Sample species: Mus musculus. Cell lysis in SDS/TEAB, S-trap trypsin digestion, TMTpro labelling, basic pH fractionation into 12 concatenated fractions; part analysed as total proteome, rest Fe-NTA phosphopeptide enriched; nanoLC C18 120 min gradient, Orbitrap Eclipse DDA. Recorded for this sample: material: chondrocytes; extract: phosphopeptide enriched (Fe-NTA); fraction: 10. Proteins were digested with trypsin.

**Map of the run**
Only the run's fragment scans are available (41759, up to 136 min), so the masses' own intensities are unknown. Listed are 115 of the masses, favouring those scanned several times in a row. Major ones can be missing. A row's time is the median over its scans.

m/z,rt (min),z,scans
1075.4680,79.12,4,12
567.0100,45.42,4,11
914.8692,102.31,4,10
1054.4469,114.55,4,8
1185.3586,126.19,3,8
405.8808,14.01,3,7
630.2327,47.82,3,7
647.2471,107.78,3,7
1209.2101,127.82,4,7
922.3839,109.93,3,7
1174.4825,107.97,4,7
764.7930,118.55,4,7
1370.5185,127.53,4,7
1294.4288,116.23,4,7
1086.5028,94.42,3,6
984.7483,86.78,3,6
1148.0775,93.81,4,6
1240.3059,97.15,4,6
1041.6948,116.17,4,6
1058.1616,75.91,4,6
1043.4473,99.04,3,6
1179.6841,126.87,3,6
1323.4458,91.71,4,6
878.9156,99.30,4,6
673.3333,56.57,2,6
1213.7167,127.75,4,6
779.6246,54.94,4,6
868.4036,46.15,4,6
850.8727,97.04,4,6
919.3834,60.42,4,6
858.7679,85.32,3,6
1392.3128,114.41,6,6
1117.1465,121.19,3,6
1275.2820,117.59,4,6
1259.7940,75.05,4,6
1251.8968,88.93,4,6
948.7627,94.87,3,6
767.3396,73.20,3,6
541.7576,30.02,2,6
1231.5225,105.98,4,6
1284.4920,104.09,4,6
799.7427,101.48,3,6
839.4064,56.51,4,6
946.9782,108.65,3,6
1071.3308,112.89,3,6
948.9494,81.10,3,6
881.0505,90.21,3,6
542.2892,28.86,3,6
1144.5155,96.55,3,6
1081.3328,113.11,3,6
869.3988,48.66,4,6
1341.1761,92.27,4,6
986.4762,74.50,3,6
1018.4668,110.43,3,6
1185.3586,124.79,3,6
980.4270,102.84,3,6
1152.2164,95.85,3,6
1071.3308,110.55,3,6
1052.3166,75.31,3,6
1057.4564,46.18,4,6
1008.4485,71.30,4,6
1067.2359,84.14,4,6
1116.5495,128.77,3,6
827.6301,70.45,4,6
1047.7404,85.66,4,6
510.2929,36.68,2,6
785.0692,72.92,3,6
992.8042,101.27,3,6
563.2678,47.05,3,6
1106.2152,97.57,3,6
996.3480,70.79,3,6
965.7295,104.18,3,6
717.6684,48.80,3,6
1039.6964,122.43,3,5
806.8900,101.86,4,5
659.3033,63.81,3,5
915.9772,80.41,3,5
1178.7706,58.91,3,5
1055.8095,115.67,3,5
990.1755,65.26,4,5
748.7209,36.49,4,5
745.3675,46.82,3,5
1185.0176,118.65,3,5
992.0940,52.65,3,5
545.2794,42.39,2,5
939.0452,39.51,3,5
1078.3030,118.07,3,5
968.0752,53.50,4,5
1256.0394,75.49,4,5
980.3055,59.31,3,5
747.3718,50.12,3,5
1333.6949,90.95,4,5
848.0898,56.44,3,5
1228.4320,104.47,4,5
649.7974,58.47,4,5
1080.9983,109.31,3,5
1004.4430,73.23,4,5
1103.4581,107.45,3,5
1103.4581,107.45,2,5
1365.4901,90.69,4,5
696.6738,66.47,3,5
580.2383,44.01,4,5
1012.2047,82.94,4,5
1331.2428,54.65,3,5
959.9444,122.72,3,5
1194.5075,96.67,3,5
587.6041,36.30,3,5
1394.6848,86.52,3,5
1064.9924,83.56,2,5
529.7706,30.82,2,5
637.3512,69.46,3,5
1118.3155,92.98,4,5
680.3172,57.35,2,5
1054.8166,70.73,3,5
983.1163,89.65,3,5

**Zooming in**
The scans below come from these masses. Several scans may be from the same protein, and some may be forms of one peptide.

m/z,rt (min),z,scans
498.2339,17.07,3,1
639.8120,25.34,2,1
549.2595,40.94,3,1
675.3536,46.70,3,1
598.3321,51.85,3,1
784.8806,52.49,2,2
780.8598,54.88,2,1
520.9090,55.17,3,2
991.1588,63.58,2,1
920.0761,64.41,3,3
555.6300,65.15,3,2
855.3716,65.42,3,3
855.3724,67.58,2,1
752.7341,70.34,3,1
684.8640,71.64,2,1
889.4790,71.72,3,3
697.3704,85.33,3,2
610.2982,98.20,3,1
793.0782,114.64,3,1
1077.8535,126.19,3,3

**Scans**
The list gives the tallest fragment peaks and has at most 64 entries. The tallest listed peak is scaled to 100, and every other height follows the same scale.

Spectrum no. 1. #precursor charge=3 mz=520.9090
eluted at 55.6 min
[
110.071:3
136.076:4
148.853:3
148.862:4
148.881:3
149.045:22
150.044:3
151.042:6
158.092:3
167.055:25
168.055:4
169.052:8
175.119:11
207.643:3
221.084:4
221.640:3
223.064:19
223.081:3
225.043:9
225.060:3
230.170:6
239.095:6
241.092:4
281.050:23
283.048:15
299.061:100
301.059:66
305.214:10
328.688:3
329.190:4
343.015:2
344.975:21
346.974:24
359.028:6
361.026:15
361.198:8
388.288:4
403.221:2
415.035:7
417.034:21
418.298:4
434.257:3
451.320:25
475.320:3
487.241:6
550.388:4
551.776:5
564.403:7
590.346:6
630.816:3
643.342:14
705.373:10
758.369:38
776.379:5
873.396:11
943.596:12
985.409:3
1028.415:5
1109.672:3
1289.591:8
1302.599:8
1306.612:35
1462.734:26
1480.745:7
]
Leading candidate: [TMTpro]-IGDDDRGS[Phospho]WR
Estimated confidence: 99%
Competing matches: -
Peak labels:
175.12,y1
361.20,y2
418.30,b1
475.32,b2
590.35,b3
705.37,b4
158.09,y1-NH3
487.24,y4-H3PO4
643.34,y5-H3PO4
758.37,y6-H3PO4
873.40,y7-H3PO4
551.78,b8-H3PO4^2
305.21,intact tag

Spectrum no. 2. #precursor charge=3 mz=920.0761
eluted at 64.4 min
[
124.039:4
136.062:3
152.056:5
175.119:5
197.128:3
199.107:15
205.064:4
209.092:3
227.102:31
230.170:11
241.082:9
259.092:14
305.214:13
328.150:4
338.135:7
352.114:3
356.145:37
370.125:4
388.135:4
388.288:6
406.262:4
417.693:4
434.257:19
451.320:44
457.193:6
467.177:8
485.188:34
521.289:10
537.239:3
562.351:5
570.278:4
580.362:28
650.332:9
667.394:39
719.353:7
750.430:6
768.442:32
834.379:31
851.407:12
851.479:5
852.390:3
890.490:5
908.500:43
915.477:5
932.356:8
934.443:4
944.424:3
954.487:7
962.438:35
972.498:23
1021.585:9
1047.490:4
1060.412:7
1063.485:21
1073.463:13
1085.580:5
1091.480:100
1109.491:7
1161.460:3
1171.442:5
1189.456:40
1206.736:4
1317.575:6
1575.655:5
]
Leading candidate: [TMTpro]-ESES[Phospho]DQEPEEEIGM[Oxidation]TSEK[TMTpro]
Estimated confidence: 99%
Competing matches: -
Peak labels:
451.32,y1
580.36,y2
667.39,y3
768.44,y4
915.48,y5
972.50,y6
1085.58,y7
434.26,b1
521.29,b2
650.33,b3
932.36,b5
1060.41,b6
1189.46,b7
562.35,y2-H2O
750.43,y4-H2O
851.48,y5-CH4SO
908.50,y6-CH4SO
954.49,y6-H2O
1021.59,y7-CH4SO
719.35,b4-H3PO4
834.38,b5-H3PO4
962.44,b6-H3PO4
1091.48,b7-H3PO4
1171.44,b7-H2O
1317.58,b9-H3PO4
1575.66,b11-H3PO4
406.26,a1
1161.46,a7
199.11,internal-EP-CO
205.06,internal-GM[Oxidation]
209.09,internal-EP-H2O
227.10,internal-EP
241.08,internal-EE-H2O
259.09,internal-EE
338.14,internal-EPE-H2O
356.15,internal-EPE
370.13,internal-EEE-H2O
388.14,internal-EEE
485.19,internal-EPEE
305.21,intact tag

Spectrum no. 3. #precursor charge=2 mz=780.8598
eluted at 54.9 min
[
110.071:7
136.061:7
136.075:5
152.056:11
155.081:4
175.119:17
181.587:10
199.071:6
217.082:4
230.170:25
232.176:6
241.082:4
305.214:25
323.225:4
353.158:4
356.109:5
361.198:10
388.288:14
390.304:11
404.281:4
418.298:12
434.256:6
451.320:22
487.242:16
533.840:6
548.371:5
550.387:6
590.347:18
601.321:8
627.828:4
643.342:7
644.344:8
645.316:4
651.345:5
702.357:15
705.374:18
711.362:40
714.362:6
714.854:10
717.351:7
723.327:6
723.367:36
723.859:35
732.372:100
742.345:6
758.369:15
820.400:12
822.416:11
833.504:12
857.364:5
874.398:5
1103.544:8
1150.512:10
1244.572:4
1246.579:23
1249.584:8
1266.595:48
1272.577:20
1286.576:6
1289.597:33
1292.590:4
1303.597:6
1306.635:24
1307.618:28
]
The same neutral mass as scan 1, in a different charge state. The peaks in common include that scan's b1, b3, b4, y1 and y2.
Leading candidate: [TMTpro]-IGDDDRGS[Phospho]WR
Estimated confidence: 99%
Competing matches: -
Peak labels:
175.12,y1
361.20,y2
418.30,b1
590.35,b3
705.37,b4
820.40,b5
487.24,y4-H3PO4
643.34,y5-H3PO4
758.37,y6-H3PO4
390.30,a1
305.21,intact tag

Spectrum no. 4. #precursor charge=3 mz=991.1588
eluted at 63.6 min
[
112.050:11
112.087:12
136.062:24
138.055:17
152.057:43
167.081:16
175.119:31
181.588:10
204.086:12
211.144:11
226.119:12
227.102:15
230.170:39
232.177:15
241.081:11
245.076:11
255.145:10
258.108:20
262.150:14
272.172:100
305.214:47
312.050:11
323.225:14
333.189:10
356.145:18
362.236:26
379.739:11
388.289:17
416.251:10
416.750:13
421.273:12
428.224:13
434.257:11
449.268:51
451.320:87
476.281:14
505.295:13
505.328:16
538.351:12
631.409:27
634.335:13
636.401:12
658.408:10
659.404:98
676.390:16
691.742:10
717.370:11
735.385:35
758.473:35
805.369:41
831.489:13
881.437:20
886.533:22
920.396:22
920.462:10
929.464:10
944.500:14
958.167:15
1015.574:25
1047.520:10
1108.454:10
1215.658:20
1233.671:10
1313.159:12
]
Leading candidate: [TMTpro]-GSPIVQEPEEASEPK[TMTpro]EESS[Phospho]PR at M+1
Estimated confidence: 90%
Competing matches: [TMTpro]-GSPIVQEPEEASEPK[TMTpro]EES[Phospho]SPR at M+1 (prob. 10%)
Peak labels for the leading candidate:
175.12,y1
272.17,y2
362.24,b1
449.27,b2
659.40,b4
758.47,b5
886.53,b6
1015.57,b7
255.15,y2-NH3
428.22,y4-H3PO4
1215.66,y8-H3PO4
929.46,y14-H3PO4^2
421.27,a2
631.41,a4
958.17,prec-H3PO4^3
356.15,internal-EPE
112.09,immonium R-NH3
305.21,intact tag

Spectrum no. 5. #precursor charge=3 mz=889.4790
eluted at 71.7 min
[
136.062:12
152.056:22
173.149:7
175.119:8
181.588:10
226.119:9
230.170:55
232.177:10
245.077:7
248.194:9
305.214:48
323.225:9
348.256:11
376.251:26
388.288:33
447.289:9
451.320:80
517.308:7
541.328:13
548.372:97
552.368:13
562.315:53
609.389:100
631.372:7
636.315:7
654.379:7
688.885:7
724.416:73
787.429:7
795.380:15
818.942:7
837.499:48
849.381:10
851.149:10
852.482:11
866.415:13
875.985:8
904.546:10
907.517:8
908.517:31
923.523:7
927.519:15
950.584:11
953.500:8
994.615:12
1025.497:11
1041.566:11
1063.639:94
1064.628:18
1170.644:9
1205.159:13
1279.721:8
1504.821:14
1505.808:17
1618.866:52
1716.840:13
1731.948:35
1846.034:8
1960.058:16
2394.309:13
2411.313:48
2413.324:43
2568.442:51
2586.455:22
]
Leading candidate: [TMTpro]-AADK[TMTpro]S[Phospho]PESQNLIDGTK[TMTpro]
Estimated confidence: 75%
Competing matches: [TMTpro]-AADK[TMTpro]SPES[Phospho]QNLIDGTK[TMTpro] (prob. 20%)
Peak labels for the leading candidate:
451.32,y1
552.37,y2
609.39,y3
724.42,y4
837.50,y5
950.58,y6
1064.63,y7
1279.72,y9
1505.81,y11
376.25,b1
447.29,b2
562.32,b3
994.62,b4
1716.84,b10
1063.64,b5-H3PO4
688.89,b8-H3PO4^2
1504.82,b9-H3PO4
1618.87,b10-H3PO4
1731.95,b11-H3PO4
1960.06,b13-H3PO4
348.26,a1
305.21,intact tag

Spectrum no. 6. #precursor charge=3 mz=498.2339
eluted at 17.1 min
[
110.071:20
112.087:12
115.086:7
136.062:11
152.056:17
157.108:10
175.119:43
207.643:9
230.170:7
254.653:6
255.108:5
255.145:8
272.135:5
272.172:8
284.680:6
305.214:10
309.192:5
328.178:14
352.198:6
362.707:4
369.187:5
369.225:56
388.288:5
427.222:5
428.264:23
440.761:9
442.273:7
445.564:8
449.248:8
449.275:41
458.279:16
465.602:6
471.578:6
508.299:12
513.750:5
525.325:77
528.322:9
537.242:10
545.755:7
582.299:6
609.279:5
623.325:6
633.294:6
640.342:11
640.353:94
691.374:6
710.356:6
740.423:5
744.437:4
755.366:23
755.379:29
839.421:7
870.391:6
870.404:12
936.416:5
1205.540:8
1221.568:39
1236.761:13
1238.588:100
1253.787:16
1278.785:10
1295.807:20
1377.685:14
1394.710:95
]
Leading candidate: [TMTpro]-HT[Phospho]DDDRPPR
Estimated confidence: 99%
Competing matches: -
Peak labels:
175.12,y1
272.17,y2
369.23,y3
525.33,y4
640.35,y5
755.38,y6
870.40,y7
442.27,b1
157.11,y1-H2O
255.15,y2-NH3
352.20,y3-NH3
508.30,y4-NH3
254.65,y4-NH3^2
623.33,y5-NH3
369.19,y6-H2O^2
640.34,b3-H3PO4
755.37,b4-H3PO4
870.39,b5-H3PO4
513.75,b6-H3PO4^2
272.14,internal-DR
110.07,immonium H
112.09,immonium R-NH3
305.21,intact tag

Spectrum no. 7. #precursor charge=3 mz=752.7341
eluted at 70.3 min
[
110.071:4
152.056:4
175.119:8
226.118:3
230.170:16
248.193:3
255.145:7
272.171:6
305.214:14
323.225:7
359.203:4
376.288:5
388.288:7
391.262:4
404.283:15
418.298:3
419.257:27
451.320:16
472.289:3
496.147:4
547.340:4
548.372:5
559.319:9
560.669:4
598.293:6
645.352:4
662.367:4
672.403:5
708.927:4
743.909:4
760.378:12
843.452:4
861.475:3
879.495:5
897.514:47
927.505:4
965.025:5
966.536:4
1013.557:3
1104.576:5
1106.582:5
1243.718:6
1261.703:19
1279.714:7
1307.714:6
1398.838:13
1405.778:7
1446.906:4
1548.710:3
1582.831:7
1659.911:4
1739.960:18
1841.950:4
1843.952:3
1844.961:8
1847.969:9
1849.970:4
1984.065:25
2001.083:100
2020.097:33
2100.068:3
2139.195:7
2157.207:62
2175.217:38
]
Leading candidate: [TMTpro]-NPEDK[TMTpro]S[Phospho]PQLSLSPR
Estimated confidence: 99%
Competing matches: -
Peak labels:
175.12,y1
272.17,y2
359.20,y3
472.29,y4
559.32,y5
672.40,y6
897.51,y8
419.26,b1
645.35,b3
760.38,b4
255.15,y2-NH3
966.54,y9-H3PO4
1398.84,y10-H3PO4
1739.96,y13-H3PO4
1261.70,b6-H3PO4
743.91,b8-H3PO4^2
391.26,a1
305.21,intact tag

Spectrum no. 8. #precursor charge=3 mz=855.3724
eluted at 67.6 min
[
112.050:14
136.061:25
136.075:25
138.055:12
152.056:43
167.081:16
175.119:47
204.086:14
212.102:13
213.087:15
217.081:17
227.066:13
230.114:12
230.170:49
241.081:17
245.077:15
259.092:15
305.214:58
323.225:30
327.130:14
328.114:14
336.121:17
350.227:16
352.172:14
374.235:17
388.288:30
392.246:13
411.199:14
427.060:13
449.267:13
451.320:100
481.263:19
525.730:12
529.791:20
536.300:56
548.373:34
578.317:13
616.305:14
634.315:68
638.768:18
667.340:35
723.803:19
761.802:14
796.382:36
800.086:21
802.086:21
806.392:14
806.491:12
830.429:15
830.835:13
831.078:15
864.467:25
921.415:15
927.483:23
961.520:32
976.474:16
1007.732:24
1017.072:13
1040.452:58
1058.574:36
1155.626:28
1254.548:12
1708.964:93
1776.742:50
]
Leading candidate: [Acetyl]-MNSGT[Phospho]PPPS[Phospho]PSGPPPPPAPQPQAR
Estimated confidence: 50%
Competing matches: [Acetyl]-MNSGT[Phospho]PPPSPS[Phospho]GPPPPPAPQPQAR (prob. 20%); [Acetyl]-MNS[Phospho]GTPPPS[Phospho]PSGPPPPPAPQPQAR (prob. 10%)
Peak labels for the leading candidate:
175.12,y1
864.47,y8
961.52,y9
481.26,y9^2
1058.57,y10
529.79,y10^2
1155.63,y11
578.32,y11^2
976.47,y19^2
830.43,y17-H3PO4^2
927.48,y19-H3PO4^2

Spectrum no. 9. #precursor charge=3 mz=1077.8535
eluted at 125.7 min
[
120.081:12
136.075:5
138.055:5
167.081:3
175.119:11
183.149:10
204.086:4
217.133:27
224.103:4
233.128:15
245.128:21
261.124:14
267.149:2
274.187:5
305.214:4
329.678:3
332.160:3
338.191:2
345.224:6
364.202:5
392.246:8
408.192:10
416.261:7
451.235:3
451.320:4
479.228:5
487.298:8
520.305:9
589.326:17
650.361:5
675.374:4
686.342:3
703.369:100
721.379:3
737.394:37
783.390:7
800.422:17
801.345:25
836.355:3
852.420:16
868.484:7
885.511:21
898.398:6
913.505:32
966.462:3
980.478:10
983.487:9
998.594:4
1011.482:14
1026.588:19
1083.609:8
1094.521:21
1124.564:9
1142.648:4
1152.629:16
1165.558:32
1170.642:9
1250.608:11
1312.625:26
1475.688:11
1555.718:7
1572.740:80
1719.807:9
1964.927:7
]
Leading candidate: [TMTpro]-SQS[Phospho]NPILGSPFFPYFANQDSYAAAVR
Estimated confidence: 99%
Competing matches: -
Peak labels:
175.12,y1
274.19,y2
345.22,y3
416.26,y4
487.30,y5
650.36,y6
737.39,y7
852.42,y8
980.48,y9
1094.52,y10
1165.56,y11
1312.63,y12
1475.69,y13
1572.74,y14
1719.81,y15
392.25,b1
520.31,b2
801.35,b4
898.40,b5
1011.48,b6
1124.56,b7
1555.72,y14-NH3
589.33,b3-H3PO4
703.37,b4-H3PO4
800.42,b5-H3PO4
913.51,b6-H3PO4
1026.59,b7-H3PO4
1083.61,b8-H3PO4
1170.64,b9-H3PO4
1250.61,b9-H2O
983.49,a6
217.13,internal-PF-CO
233.13,internal-PY-CO
245.13,internal-PF
261.12,internal-PY
332.16,internal-SPF
408.19,internal-FPY
479.23,internal-SPFF
120.08,immonium F
136.08,immonium Y
305.21,intact tag

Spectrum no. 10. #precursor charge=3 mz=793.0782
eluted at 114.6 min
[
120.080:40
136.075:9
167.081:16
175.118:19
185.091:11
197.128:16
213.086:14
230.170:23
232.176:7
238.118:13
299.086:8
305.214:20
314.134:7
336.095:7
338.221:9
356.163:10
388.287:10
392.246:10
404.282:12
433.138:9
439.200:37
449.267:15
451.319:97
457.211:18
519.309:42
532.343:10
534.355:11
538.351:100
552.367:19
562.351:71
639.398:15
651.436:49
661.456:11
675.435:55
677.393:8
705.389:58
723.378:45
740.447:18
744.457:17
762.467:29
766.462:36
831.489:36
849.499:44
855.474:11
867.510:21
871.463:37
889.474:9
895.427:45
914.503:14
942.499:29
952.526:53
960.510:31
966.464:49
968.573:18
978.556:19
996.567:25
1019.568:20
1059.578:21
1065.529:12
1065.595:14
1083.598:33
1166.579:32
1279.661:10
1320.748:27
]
Leading candidate: [TMTpro]-SGLLSSFSLS[Phospho]M[Oxidation]TDLSK[TMTpro]
Estimated confidence: 95%
Competing matches: -
Peak labels:
451.32,y1
538.35,y2
651.44,y3
766.46,y4
867.51,y5
392.25,b1
449.27,b2
562.35,b3
675.44,b4
762.47,b5
849.50,b6
996.57,b7
1083.60,b8
744.46,b5-H2O
831.49,b6-H2O
978.56,b7-H2O
1065.60,b8-H2O
534.36,a3
968.57,a7
120.08,immonium F
305.21,intact tag

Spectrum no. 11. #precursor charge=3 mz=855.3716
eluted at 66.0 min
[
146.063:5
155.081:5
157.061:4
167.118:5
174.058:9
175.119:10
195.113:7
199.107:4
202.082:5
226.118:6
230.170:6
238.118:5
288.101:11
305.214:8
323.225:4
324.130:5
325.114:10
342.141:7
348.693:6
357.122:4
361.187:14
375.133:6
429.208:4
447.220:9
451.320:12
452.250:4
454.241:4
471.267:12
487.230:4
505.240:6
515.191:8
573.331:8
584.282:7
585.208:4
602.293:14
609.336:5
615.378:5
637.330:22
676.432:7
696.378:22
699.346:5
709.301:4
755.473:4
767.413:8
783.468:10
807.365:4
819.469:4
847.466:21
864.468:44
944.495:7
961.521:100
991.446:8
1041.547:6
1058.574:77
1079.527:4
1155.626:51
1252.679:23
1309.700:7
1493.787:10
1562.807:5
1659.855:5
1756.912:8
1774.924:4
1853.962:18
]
Leading candidate: [Acetyl]-MNSGT[Phospho]PPPS[Phospho]PSGPPPPPAPQPQAR
Estimated confidence: 95%
Competing matches: -
Peak labels:
175.12,y1
471.27,y4
696.38,y6
348.69,y6^2
767.41,y7
864.47,y8
961.52,y9
1058.57,y10
1155.63,y11
1252.68,y12
1309.70,y13
1493.79,y15
174.06,b1
288.10,b2
375.13,b3
454.24,y4-NH3
944.50,y9-NH3
1041.55,y10-NH3
1562.81,y16-H3PO4
1659.86,y17-H3PO4
1756.91,y18-H3PO4
1853.96,y19-H3PO4
357.12,b3-H2O
515.19,b5-H3PO4
709.30,b7-H3PO4
146.06,a1
155.08,internal-GP
167.12,internal-PP-CO
195.11,internal-PP
202.08,internal-NS
226.12,internal-PQ

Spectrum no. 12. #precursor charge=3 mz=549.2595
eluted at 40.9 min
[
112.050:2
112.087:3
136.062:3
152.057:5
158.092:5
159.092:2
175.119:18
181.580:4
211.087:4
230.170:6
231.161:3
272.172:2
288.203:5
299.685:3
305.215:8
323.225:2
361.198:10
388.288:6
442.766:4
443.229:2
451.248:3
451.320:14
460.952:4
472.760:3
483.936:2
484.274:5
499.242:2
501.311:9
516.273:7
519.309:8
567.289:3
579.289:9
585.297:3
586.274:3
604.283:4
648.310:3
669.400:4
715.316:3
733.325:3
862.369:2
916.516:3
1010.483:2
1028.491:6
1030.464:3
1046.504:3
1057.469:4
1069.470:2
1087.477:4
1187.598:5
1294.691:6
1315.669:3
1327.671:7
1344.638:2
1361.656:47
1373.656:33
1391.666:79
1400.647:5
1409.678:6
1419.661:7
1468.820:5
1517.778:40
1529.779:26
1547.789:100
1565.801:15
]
Leading candidate: [TMTpro]-RGPAEESSS[Phospho]WR
Estimated confidence: 50%
Competing matches: [TMTpro]-RGPAEESS[Phospho]SWR (prob. 40%); [TMTpro]-RGPAEES[Phospho]SSWR (prob. 10%)
Peak labels for the leading candidate:
175.12,y1
361.20,y2
231.16,b1^2
472.76,b6^2
516.27,b7^2
158.09,y1-NH3
604.28,y5-H3PO4
733.33,y6-H3PO4
862.37,y7-H3PO4
1030.46,y9-H3PO4
1087.48,y10-H3PO4
501.31,b2-NH3
299.69,b3-NH3^2
669.40,b4-NH3
1187.60,b9-H3PO4
112.09,immonium R-NH3
159.09,immonium W
305.22,intact tag

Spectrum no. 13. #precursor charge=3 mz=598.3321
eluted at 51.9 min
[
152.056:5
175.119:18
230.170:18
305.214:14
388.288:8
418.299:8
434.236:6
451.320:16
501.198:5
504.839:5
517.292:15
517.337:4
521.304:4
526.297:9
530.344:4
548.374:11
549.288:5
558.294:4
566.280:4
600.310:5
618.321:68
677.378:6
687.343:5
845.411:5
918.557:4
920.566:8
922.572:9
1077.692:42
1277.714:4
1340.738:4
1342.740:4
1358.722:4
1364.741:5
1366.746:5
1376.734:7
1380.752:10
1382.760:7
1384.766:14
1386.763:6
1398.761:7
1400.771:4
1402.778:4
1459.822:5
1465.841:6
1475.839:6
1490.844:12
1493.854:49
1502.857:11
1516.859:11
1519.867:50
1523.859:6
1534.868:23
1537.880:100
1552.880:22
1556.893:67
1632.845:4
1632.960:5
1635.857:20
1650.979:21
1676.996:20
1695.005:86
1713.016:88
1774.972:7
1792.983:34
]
Leading candidate: [TMTpro]-LK[TMTpro]GTS[Phospho]PSSATR
Estimated confidence: 98%
Competing matches: -
Peak labels:
175.12,y1
434.24,y4
618.32,y6
418.30,b1
504.84,b4^2
600.31,y6-H2O
687.34,y7-H3PO4
845.41,y9-H3PO4
1277.71,y10-H3PO4
1077.69,b5-H3PO4
1792.98,prec
305.21,intact tag

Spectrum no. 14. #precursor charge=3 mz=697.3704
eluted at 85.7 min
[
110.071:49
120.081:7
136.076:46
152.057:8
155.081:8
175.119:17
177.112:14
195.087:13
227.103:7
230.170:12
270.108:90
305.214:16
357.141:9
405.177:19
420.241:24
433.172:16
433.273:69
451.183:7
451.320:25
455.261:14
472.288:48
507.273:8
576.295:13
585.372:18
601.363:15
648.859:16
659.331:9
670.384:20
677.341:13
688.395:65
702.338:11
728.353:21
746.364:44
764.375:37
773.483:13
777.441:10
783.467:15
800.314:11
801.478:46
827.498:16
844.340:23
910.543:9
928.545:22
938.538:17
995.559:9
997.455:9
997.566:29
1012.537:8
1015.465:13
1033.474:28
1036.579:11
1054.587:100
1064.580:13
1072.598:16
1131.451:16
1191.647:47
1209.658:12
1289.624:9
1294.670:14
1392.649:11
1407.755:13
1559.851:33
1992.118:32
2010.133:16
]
Leading candidate: [TMTpro]-QPASLHGS[Phospho]TELLPLSR
Estimated confidence: 98%
Competing matches: -
Peak labels:
175.12,y1
472.29,y4
585.37,y5
827.50,y7
928.55,y8
1289.62,y11
433.27,b1
601.36,b3
688.40,b4
801.48,b5
938.54,b6
995.56,b7
1392.65,b10
455.26,y4-NH3
910.54,y8-H2O
997.57,y9-H3PO4
1054.59,y10-H3PO4
1191.65,y11-H3PO4
1559.85,y15-H3PO4
670.38,b4-H2O
783.47,b5-H2O
1064.58,b8-H3PO4
1294.67,b10-H3PO4
1407.76,b11-H3PO4
773.48,a5
195.09,internal-HG
110.07,immonium H
305.21,intact tag

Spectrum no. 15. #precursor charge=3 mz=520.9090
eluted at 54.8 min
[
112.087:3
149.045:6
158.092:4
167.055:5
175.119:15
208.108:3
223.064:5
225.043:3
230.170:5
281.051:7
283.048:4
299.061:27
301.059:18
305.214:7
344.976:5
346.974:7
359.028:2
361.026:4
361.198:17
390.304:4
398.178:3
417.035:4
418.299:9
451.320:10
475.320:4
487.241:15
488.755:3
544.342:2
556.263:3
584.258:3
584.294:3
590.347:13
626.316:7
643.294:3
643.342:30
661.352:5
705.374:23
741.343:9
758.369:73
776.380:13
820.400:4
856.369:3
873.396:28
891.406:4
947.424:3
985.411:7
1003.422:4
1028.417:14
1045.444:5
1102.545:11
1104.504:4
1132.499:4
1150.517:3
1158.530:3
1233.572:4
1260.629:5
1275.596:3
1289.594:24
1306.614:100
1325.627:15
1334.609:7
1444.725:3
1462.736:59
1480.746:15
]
Same precursor as scan 1. Recurring here: that scan's b1, b2, b3, b4, y1 and y2.
Leading candidate: [TMTpro]-IGDDDRGS[Phospho]WR
Estimated confidence: 99%
Competing matches: -
Peak labels:
175.12,y1
361.20,y2
418.30,b1
475.32,b2
590.35,b3
705.37,b4
820.40,b5
488.76,b6^2
158.09,y1-NH3
487.24,y4-H3PO4
643.34,y5-H3PO4
758.37,y6-H3PO4
873.40,y7-H3PO4
1045.44,y9-H3PO4
1102.55,b8-H3PO4
390.30,a1
112.09,immonium R-NH3
305.21,intact tag

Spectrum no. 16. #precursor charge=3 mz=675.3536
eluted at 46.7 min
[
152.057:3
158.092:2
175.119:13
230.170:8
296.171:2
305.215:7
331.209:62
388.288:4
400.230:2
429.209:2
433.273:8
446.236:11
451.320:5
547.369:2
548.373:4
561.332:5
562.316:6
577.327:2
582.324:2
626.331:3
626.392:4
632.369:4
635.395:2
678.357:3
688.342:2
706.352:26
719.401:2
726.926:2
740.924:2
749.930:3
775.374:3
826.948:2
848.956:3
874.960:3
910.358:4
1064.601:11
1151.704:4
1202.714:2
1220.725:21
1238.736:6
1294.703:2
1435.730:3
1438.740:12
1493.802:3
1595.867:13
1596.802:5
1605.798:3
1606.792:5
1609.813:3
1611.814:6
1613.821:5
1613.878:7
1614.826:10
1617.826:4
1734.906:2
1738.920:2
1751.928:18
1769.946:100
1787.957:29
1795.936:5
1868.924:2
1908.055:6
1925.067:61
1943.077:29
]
Leading candidate: [TMTpro]-QQASK[TMTpro]SPY[Phospho]N[Deamidated]GVR
Estimated confidence: 70%
Competing matches: -
Peak labels:
175.12,y1
331.21,y3
446.24,y4
433.27,b1
561.33,b2
632.37,b3
719.40,b4
1151.70,b5
1238.74,b6
158.09,y1-NH3
429.21,y4-NH3
1220.73,b6-H2O
305.22,intact tag

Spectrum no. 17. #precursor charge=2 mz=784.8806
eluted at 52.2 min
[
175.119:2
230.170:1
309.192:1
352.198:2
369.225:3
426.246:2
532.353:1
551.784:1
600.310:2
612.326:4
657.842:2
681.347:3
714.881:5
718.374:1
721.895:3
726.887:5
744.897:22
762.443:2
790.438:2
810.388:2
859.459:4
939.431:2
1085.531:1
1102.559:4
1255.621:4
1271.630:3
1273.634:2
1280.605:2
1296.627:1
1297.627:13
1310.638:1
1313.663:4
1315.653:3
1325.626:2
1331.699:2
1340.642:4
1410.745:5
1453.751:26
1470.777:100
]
Leading candidate: [TMTpro]-AREES[Phospho]WGPPR
Estimated confidence: 90%
Competing matches: -
Peak labels:
175.12,y1
369.23,y3
426.25,y4
612.33,y5
532.35,b2
790.44,b4
352.20,y3-NH3
681.35,y6-H3PO4
810.39,y7-H3PO4
859.46,b5-H3PO4
939.43,b5-H2O
1102.56,b7-H3PO4
551.78,b7-H3PO4^2
600.31,b8-H3PO4^2
762.44,a4

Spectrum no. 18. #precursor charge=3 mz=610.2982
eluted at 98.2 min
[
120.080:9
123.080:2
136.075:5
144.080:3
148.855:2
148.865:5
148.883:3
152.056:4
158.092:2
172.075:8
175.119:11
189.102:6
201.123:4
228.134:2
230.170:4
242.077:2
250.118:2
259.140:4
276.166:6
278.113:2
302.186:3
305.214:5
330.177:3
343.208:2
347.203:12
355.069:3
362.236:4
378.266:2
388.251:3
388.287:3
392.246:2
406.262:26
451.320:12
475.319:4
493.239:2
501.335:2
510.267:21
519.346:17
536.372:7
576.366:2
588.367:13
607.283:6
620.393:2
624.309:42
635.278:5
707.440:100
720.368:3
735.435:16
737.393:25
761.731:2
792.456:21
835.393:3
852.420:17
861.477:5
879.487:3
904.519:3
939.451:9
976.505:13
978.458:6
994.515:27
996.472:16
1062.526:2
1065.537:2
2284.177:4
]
Leading candidate: [TMTpro]-TLS[Phospho]FGSDLNYATR
Estimated confidence: 99%
Competing matches: -
Peak labels:
175.12,y1
276.17,y2
347.20,y3
510.27,y4
624.31,y5
737.39,y6
852.42,y7
939.45,y8
996.47,y9
406.26,b1
519.35,b2
158.09,y1-NH3
259.14,y2-NH3
330.18,y3-NH3
493.24,y4-NH3
607.28,y5-NH3
720.37,y6-NH3
835.39,y7-NH3
978.46,y9-H2O
501.34,b2-H2O
588.37,b3-H3PO4
735.44,b4-H3PO4
792.46,b5-H3PO4
879.49,b6-H3PO4
994.52,b7-H3PO4
378.27,a1
228.13,internal-LN
250.12,internal-NY-CO
278.11,internal-NY
120.08,immonium F
136.08,immonium Y
305.21,intact tag

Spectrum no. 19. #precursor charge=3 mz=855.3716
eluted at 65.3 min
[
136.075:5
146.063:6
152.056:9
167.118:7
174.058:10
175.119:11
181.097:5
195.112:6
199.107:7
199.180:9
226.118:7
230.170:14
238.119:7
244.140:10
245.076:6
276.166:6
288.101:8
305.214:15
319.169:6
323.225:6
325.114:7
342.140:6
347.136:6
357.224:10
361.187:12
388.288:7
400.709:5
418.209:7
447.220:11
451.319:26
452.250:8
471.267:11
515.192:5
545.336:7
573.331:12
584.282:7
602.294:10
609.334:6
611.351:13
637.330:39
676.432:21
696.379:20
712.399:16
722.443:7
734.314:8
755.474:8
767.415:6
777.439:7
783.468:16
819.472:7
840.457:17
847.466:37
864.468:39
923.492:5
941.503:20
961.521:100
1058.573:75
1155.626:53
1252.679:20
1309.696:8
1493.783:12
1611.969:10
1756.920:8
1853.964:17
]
The same precursor as scan 11. Shared peaks include scan 11's y7, y8, y9, y10, y11, y12, y13 and y15.
Leading candidate: [Acetyl]-MNSGT[Phospho]PPPS[Phospho]PSGPPPPPAPQPQAR
Estimated confidence: 80%
Competing matches: [Acetyl]-MNS[Phospho]GTPPPS[Phospho]PSGPPPPPAPQPQAR (prob. 15%)
Peak labels for the leading candidate:
175.12,y1
471.27,y4
696.38,y6
767.42,y7
864.47,y8
961.52,y9
1058.57,y10
1155.63,y11
1252.68,y12
1309.70,y13
1493.78,y15
174.06,b1
288.10,b2
1756.92,y18-H3PO4
1853.96,y19-H3PO4
515.19,b5-H3PO4
146.06,a1
347.14,a3
167.12,internal-PP-CO
195.11,internal-PP
226.12,internal-PQ

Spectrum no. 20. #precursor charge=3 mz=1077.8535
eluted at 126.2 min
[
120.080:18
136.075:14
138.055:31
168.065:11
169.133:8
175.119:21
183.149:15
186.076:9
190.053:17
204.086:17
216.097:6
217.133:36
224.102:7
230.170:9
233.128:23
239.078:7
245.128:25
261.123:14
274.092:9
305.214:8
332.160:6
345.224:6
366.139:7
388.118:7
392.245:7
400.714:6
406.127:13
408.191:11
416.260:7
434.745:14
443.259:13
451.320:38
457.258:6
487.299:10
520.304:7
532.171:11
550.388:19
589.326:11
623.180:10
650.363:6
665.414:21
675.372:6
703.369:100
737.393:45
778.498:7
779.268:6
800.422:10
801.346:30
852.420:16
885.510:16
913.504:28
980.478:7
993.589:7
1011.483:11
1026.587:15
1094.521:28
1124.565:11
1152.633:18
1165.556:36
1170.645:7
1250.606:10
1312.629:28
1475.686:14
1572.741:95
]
Same precursor as scan 9. The peaks in common include that scan's y7, y8, y9, y10, y11, y12, y13 and y14.
Leading candidate: [TMTpro]-SQS[Phospho]NPILGSPFFPYFANQDSYAAAVR
Estimated confidence: 99%
Competing matches: -
Peak labels:
175.12,y1
345.22,y3
416.26,y4
487.30,y5
650.36,y6
737.39,y7
852.42,y8
980.48,y9
1094.52,y10
1165.56,y11
1312.63,y12
1475.69,y13
1572.74,y14
392.25,b1
520.30,b2
801.35,b4
1011.48,b6
1124.57,b7
589.33,b3-H3PO4
703.37,b4-H3PO4
800.42,b5-H3PO4
913.50,b6-H3PO4
1026.59,b7-H3PO4
1170.65,b9-H3PO4
1250.61,b9-H2O
217.13,internal-PF-CO
233.13,internal-PY-CO
245.13,internal-PF
261.12,internal-PY
332.16,internal-SPF
408.19,internal-FPY
120.08,immonium F
136.08,immonium Y
305.21,intact tag

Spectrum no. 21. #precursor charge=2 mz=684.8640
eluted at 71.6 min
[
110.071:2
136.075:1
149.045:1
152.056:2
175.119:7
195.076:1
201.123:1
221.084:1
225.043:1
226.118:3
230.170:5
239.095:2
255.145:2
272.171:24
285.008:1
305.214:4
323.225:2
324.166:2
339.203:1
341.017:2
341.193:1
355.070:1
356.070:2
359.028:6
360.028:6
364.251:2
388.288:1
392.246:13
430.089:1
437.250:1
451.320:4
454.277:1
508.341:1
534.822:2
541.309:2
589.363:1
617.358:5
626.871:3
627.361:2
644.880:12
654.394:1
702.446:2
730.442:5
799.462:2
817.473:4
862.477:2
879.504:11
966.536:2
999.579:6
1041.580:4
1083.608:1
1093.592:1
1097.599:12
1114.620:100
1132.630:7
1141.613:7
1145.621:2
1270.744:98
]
Leading candidate: [TMTpro]-SPQLSLS[Phospho]PR
Estimated confidence: 99%
Competing matches: -
Peak labels:
175.12,y1
272.17,y2
392.25,b1
617.36,b3
730.44,b4
817.47,b5
255.15,y2-NH3
341.19,y3-H3PO4
454.28,y4-H3PO4
541.31,y5-H3PO4
654.39,y6-H3PO4
879.50,y8-H3PO4
799.46,b5-H2O
999.58,b7-H3PO4
364.25,a1
589.36,a3
702.45,a4
339.20,internal-PQL
305.21,intact tag

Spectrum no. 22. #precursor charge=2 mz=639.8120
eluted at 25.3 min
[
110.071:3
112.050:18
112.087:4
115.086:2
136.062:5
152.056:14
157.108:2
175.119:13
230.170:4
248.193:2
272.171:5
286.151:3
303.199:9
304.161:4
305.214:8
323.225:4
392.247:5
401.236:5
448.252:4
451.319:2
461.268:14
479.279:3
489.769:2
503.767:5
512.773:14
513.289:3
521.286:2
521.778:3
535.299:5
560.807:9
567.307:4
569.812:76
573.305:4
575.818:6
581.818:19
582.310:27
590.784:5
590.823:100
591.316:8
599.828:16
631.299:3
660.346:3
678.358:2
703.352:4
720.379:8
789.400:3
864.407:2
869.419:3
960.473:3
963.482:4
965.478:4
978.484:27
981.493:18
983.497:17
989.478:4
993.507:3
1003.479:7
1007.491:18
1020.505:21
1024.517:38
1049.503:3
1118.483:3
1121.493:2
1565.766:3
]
Leading candidate: [TMTpro]-SS[Phospho]PYRER
Estimated confidence: 95%
Competing matches: -
Peak labels:
175.12,y1
304.16,y2
720.38,y5
392.25,b1
157.11,y1-H2O
286.15,y2-H2O
703.35,y5-NH3
789.40,y6-H3PO4
461.27,b2-H3PO4
503.77,b6-H3PO4^2
590.82,prec-H3PO4^2
631.30,prec-NH3^2
112.09,immonium R-NH3
305.21,intact tag

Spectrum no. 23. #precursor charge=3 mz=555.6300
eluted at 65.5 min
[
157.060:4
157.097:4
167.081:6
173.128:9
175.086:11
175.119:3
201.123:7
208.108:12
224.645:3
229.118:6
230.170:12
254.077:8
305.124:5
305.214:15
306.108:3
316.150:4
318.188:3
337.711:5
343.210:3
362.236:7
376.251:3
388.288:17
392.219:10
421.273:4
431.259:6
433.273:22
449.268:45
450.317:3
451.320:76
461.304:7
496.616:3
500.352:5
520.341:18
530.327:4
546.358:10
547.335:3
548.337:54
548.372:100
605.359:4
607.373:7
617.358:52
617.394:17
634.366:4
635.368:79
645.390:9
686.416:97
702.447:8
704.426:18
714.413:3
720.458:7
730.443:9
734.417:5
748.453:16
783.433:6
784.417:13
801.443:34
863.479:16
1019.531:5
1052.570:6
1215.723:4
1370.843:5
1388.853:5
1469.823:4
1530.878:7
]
Leading candidate: [TMTpro]-GSVSLN[Deamidated]SS[Phospho]PK[TMTpro]
Estimated confidence: 90%
Competing matches: -
Peak labels:
451.32,y1
548.37,y2
362.24,b1
449.27,b2
548.34,b3
635.37,b4
748.45,b5
863.48,b6
617.39,y3-H3PO4
704.43,y4-H3PO4
431.26,b2-H2O
530.33,b3-H2O
617.36,b4-H2O
730.44,b5-H2O
1019.53,b8-H3PO4
421.27,a2
520.34,a3
607.37,a4
720.46,a5
173.13,internal-SL-CO
201.12,internal-SL
229.12,internal-LN[Deamidated]
316.15,internal-SLN[Deamidated]
305.21,intact tag

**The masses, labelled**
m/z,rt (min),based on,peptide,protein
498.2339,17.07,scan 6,[TMTpro]-HT[Phospho]DDDRPPR,Eif3a
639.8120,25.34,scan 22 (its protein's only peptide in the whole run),[TMTpro]-SS[Phospho]PYRER,Setd2 (rests on one peptide)
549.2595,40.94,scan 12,[TMTpro]-RGPAEESSS[Phospho]WR (site uncertain),Eif3a
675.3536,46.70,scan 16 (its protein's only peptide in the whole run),[TMTpro]-QQASK[TMTpro]SPY[Phospho]N[Deamidated]GVR (uncertain),"Ccnl1, if the peptide is right (rests on one peptide)"
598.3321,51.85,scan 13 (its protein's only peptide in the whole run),[TMTpro]-LK[TMTpro]GTS[Phospho]PSSATR,Nup93 (rests on one peptide)
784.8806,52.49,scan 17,[TMTpro]-AREES[Phospho]WGPPR,Eif3a
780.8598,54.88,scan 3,[TMTpro]-IGDDDRGS[Phospho]WR,Eif3a
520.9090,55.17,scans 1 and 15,[TMTpro]-IGDDDRGS[Phospho]WR,Eif3a
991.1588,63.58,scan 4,[TMTpro]-GSPIVQEPEEASEPK[TMTpro]EESS[Phospho]PR at M+1 (site uncertain),Ank2
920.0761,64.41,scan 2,[TMTpro]-ESES[Phospho]DQEPEEEIGM[Oxidation]TSEK[TMTpro],Ank2
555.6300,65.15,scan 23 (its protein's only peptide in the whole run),[TMTpro]-GSVSLN[Deamidated]SS[Phospho]PK[TMTpro],Map3k20 (rests on one peptide)
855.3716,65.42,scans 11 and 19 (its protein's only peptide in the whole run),[Acetyl]-MNSGT[Phospho]PPPS[Phospho]PSGPPPPPAPQPQAR,Wfs1 (rests on one peptide)
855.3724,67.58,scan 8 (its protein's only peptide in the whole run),[Acetyl]-MNSGT[Phospho]PPPS[Phospho]PSGPPPPPAPQPQAR (site uncertain),Wfs1 (rests on one peptide)
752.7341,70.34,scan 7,[TMTpro]-NPEDK[TMTpro]S[Phospho]PQLSLSPR,Wiz
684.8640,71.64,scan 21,[TMTpro]-SPQLSLS[Phospho]PR,Wiz
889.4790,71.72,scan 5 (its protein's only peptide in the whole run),[TMTpro]-AADK[TMTpro]S[Phospho]PESQNLIDGTK[TMTpro] (site uncertain),Znf532 (rests on one peptide)
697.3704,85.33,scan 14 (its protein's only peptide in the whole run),[TMTpro]-QPASLHGS[Phospho]TELLPLSR,Rabep2 (rests on one peptide)
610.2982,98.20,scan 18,[TMTpro]-TLS[Phospho]FGSDLNYATR,Eif3a
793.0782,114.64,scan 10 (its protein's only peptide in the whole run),[TMTpro]-SGLLSSFSLS[Phospho]M[Oxidation]TDLSK[TMTpro],Kif16b (rests on one peptide)
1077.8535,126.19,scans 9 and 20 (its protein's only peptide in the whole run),[TMTpro]-SQS[Phospho]NPILGSPFFPYFANQDSYAAAVR,Map3k20 (rests on one peptide)

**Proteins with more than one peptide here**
- Scans 1, 3, 6, 12, 15, 17 and 18: 5 peptides of Eukaryotic translation initiation factor 3 subunit A (Eif3a, P23116). These scans cover residues 490-502, 1001-1019, 1145-1154 and 1211-1221 of its 1344 residues.
- Scans 2 and 4: 2 peptides of Ankyrin-2 (Ank2, Q8C8R3). These scans cover residues 1425-1442 and 3763-3783 of its 3898 residues.
- Scans 7 and 21: 2 peptides of Protein Wiz (Wiz, O88286). These scans cover residues 1034-1047 of its 1684 residues.
- Scans 9, 20 and 23: 2 peptides of Mitogen-activated protein kinase kinase kinase 20 (Map3k20, Q9ESL4). These scans cover residues 591-616 and 684-693 of its 802 residues.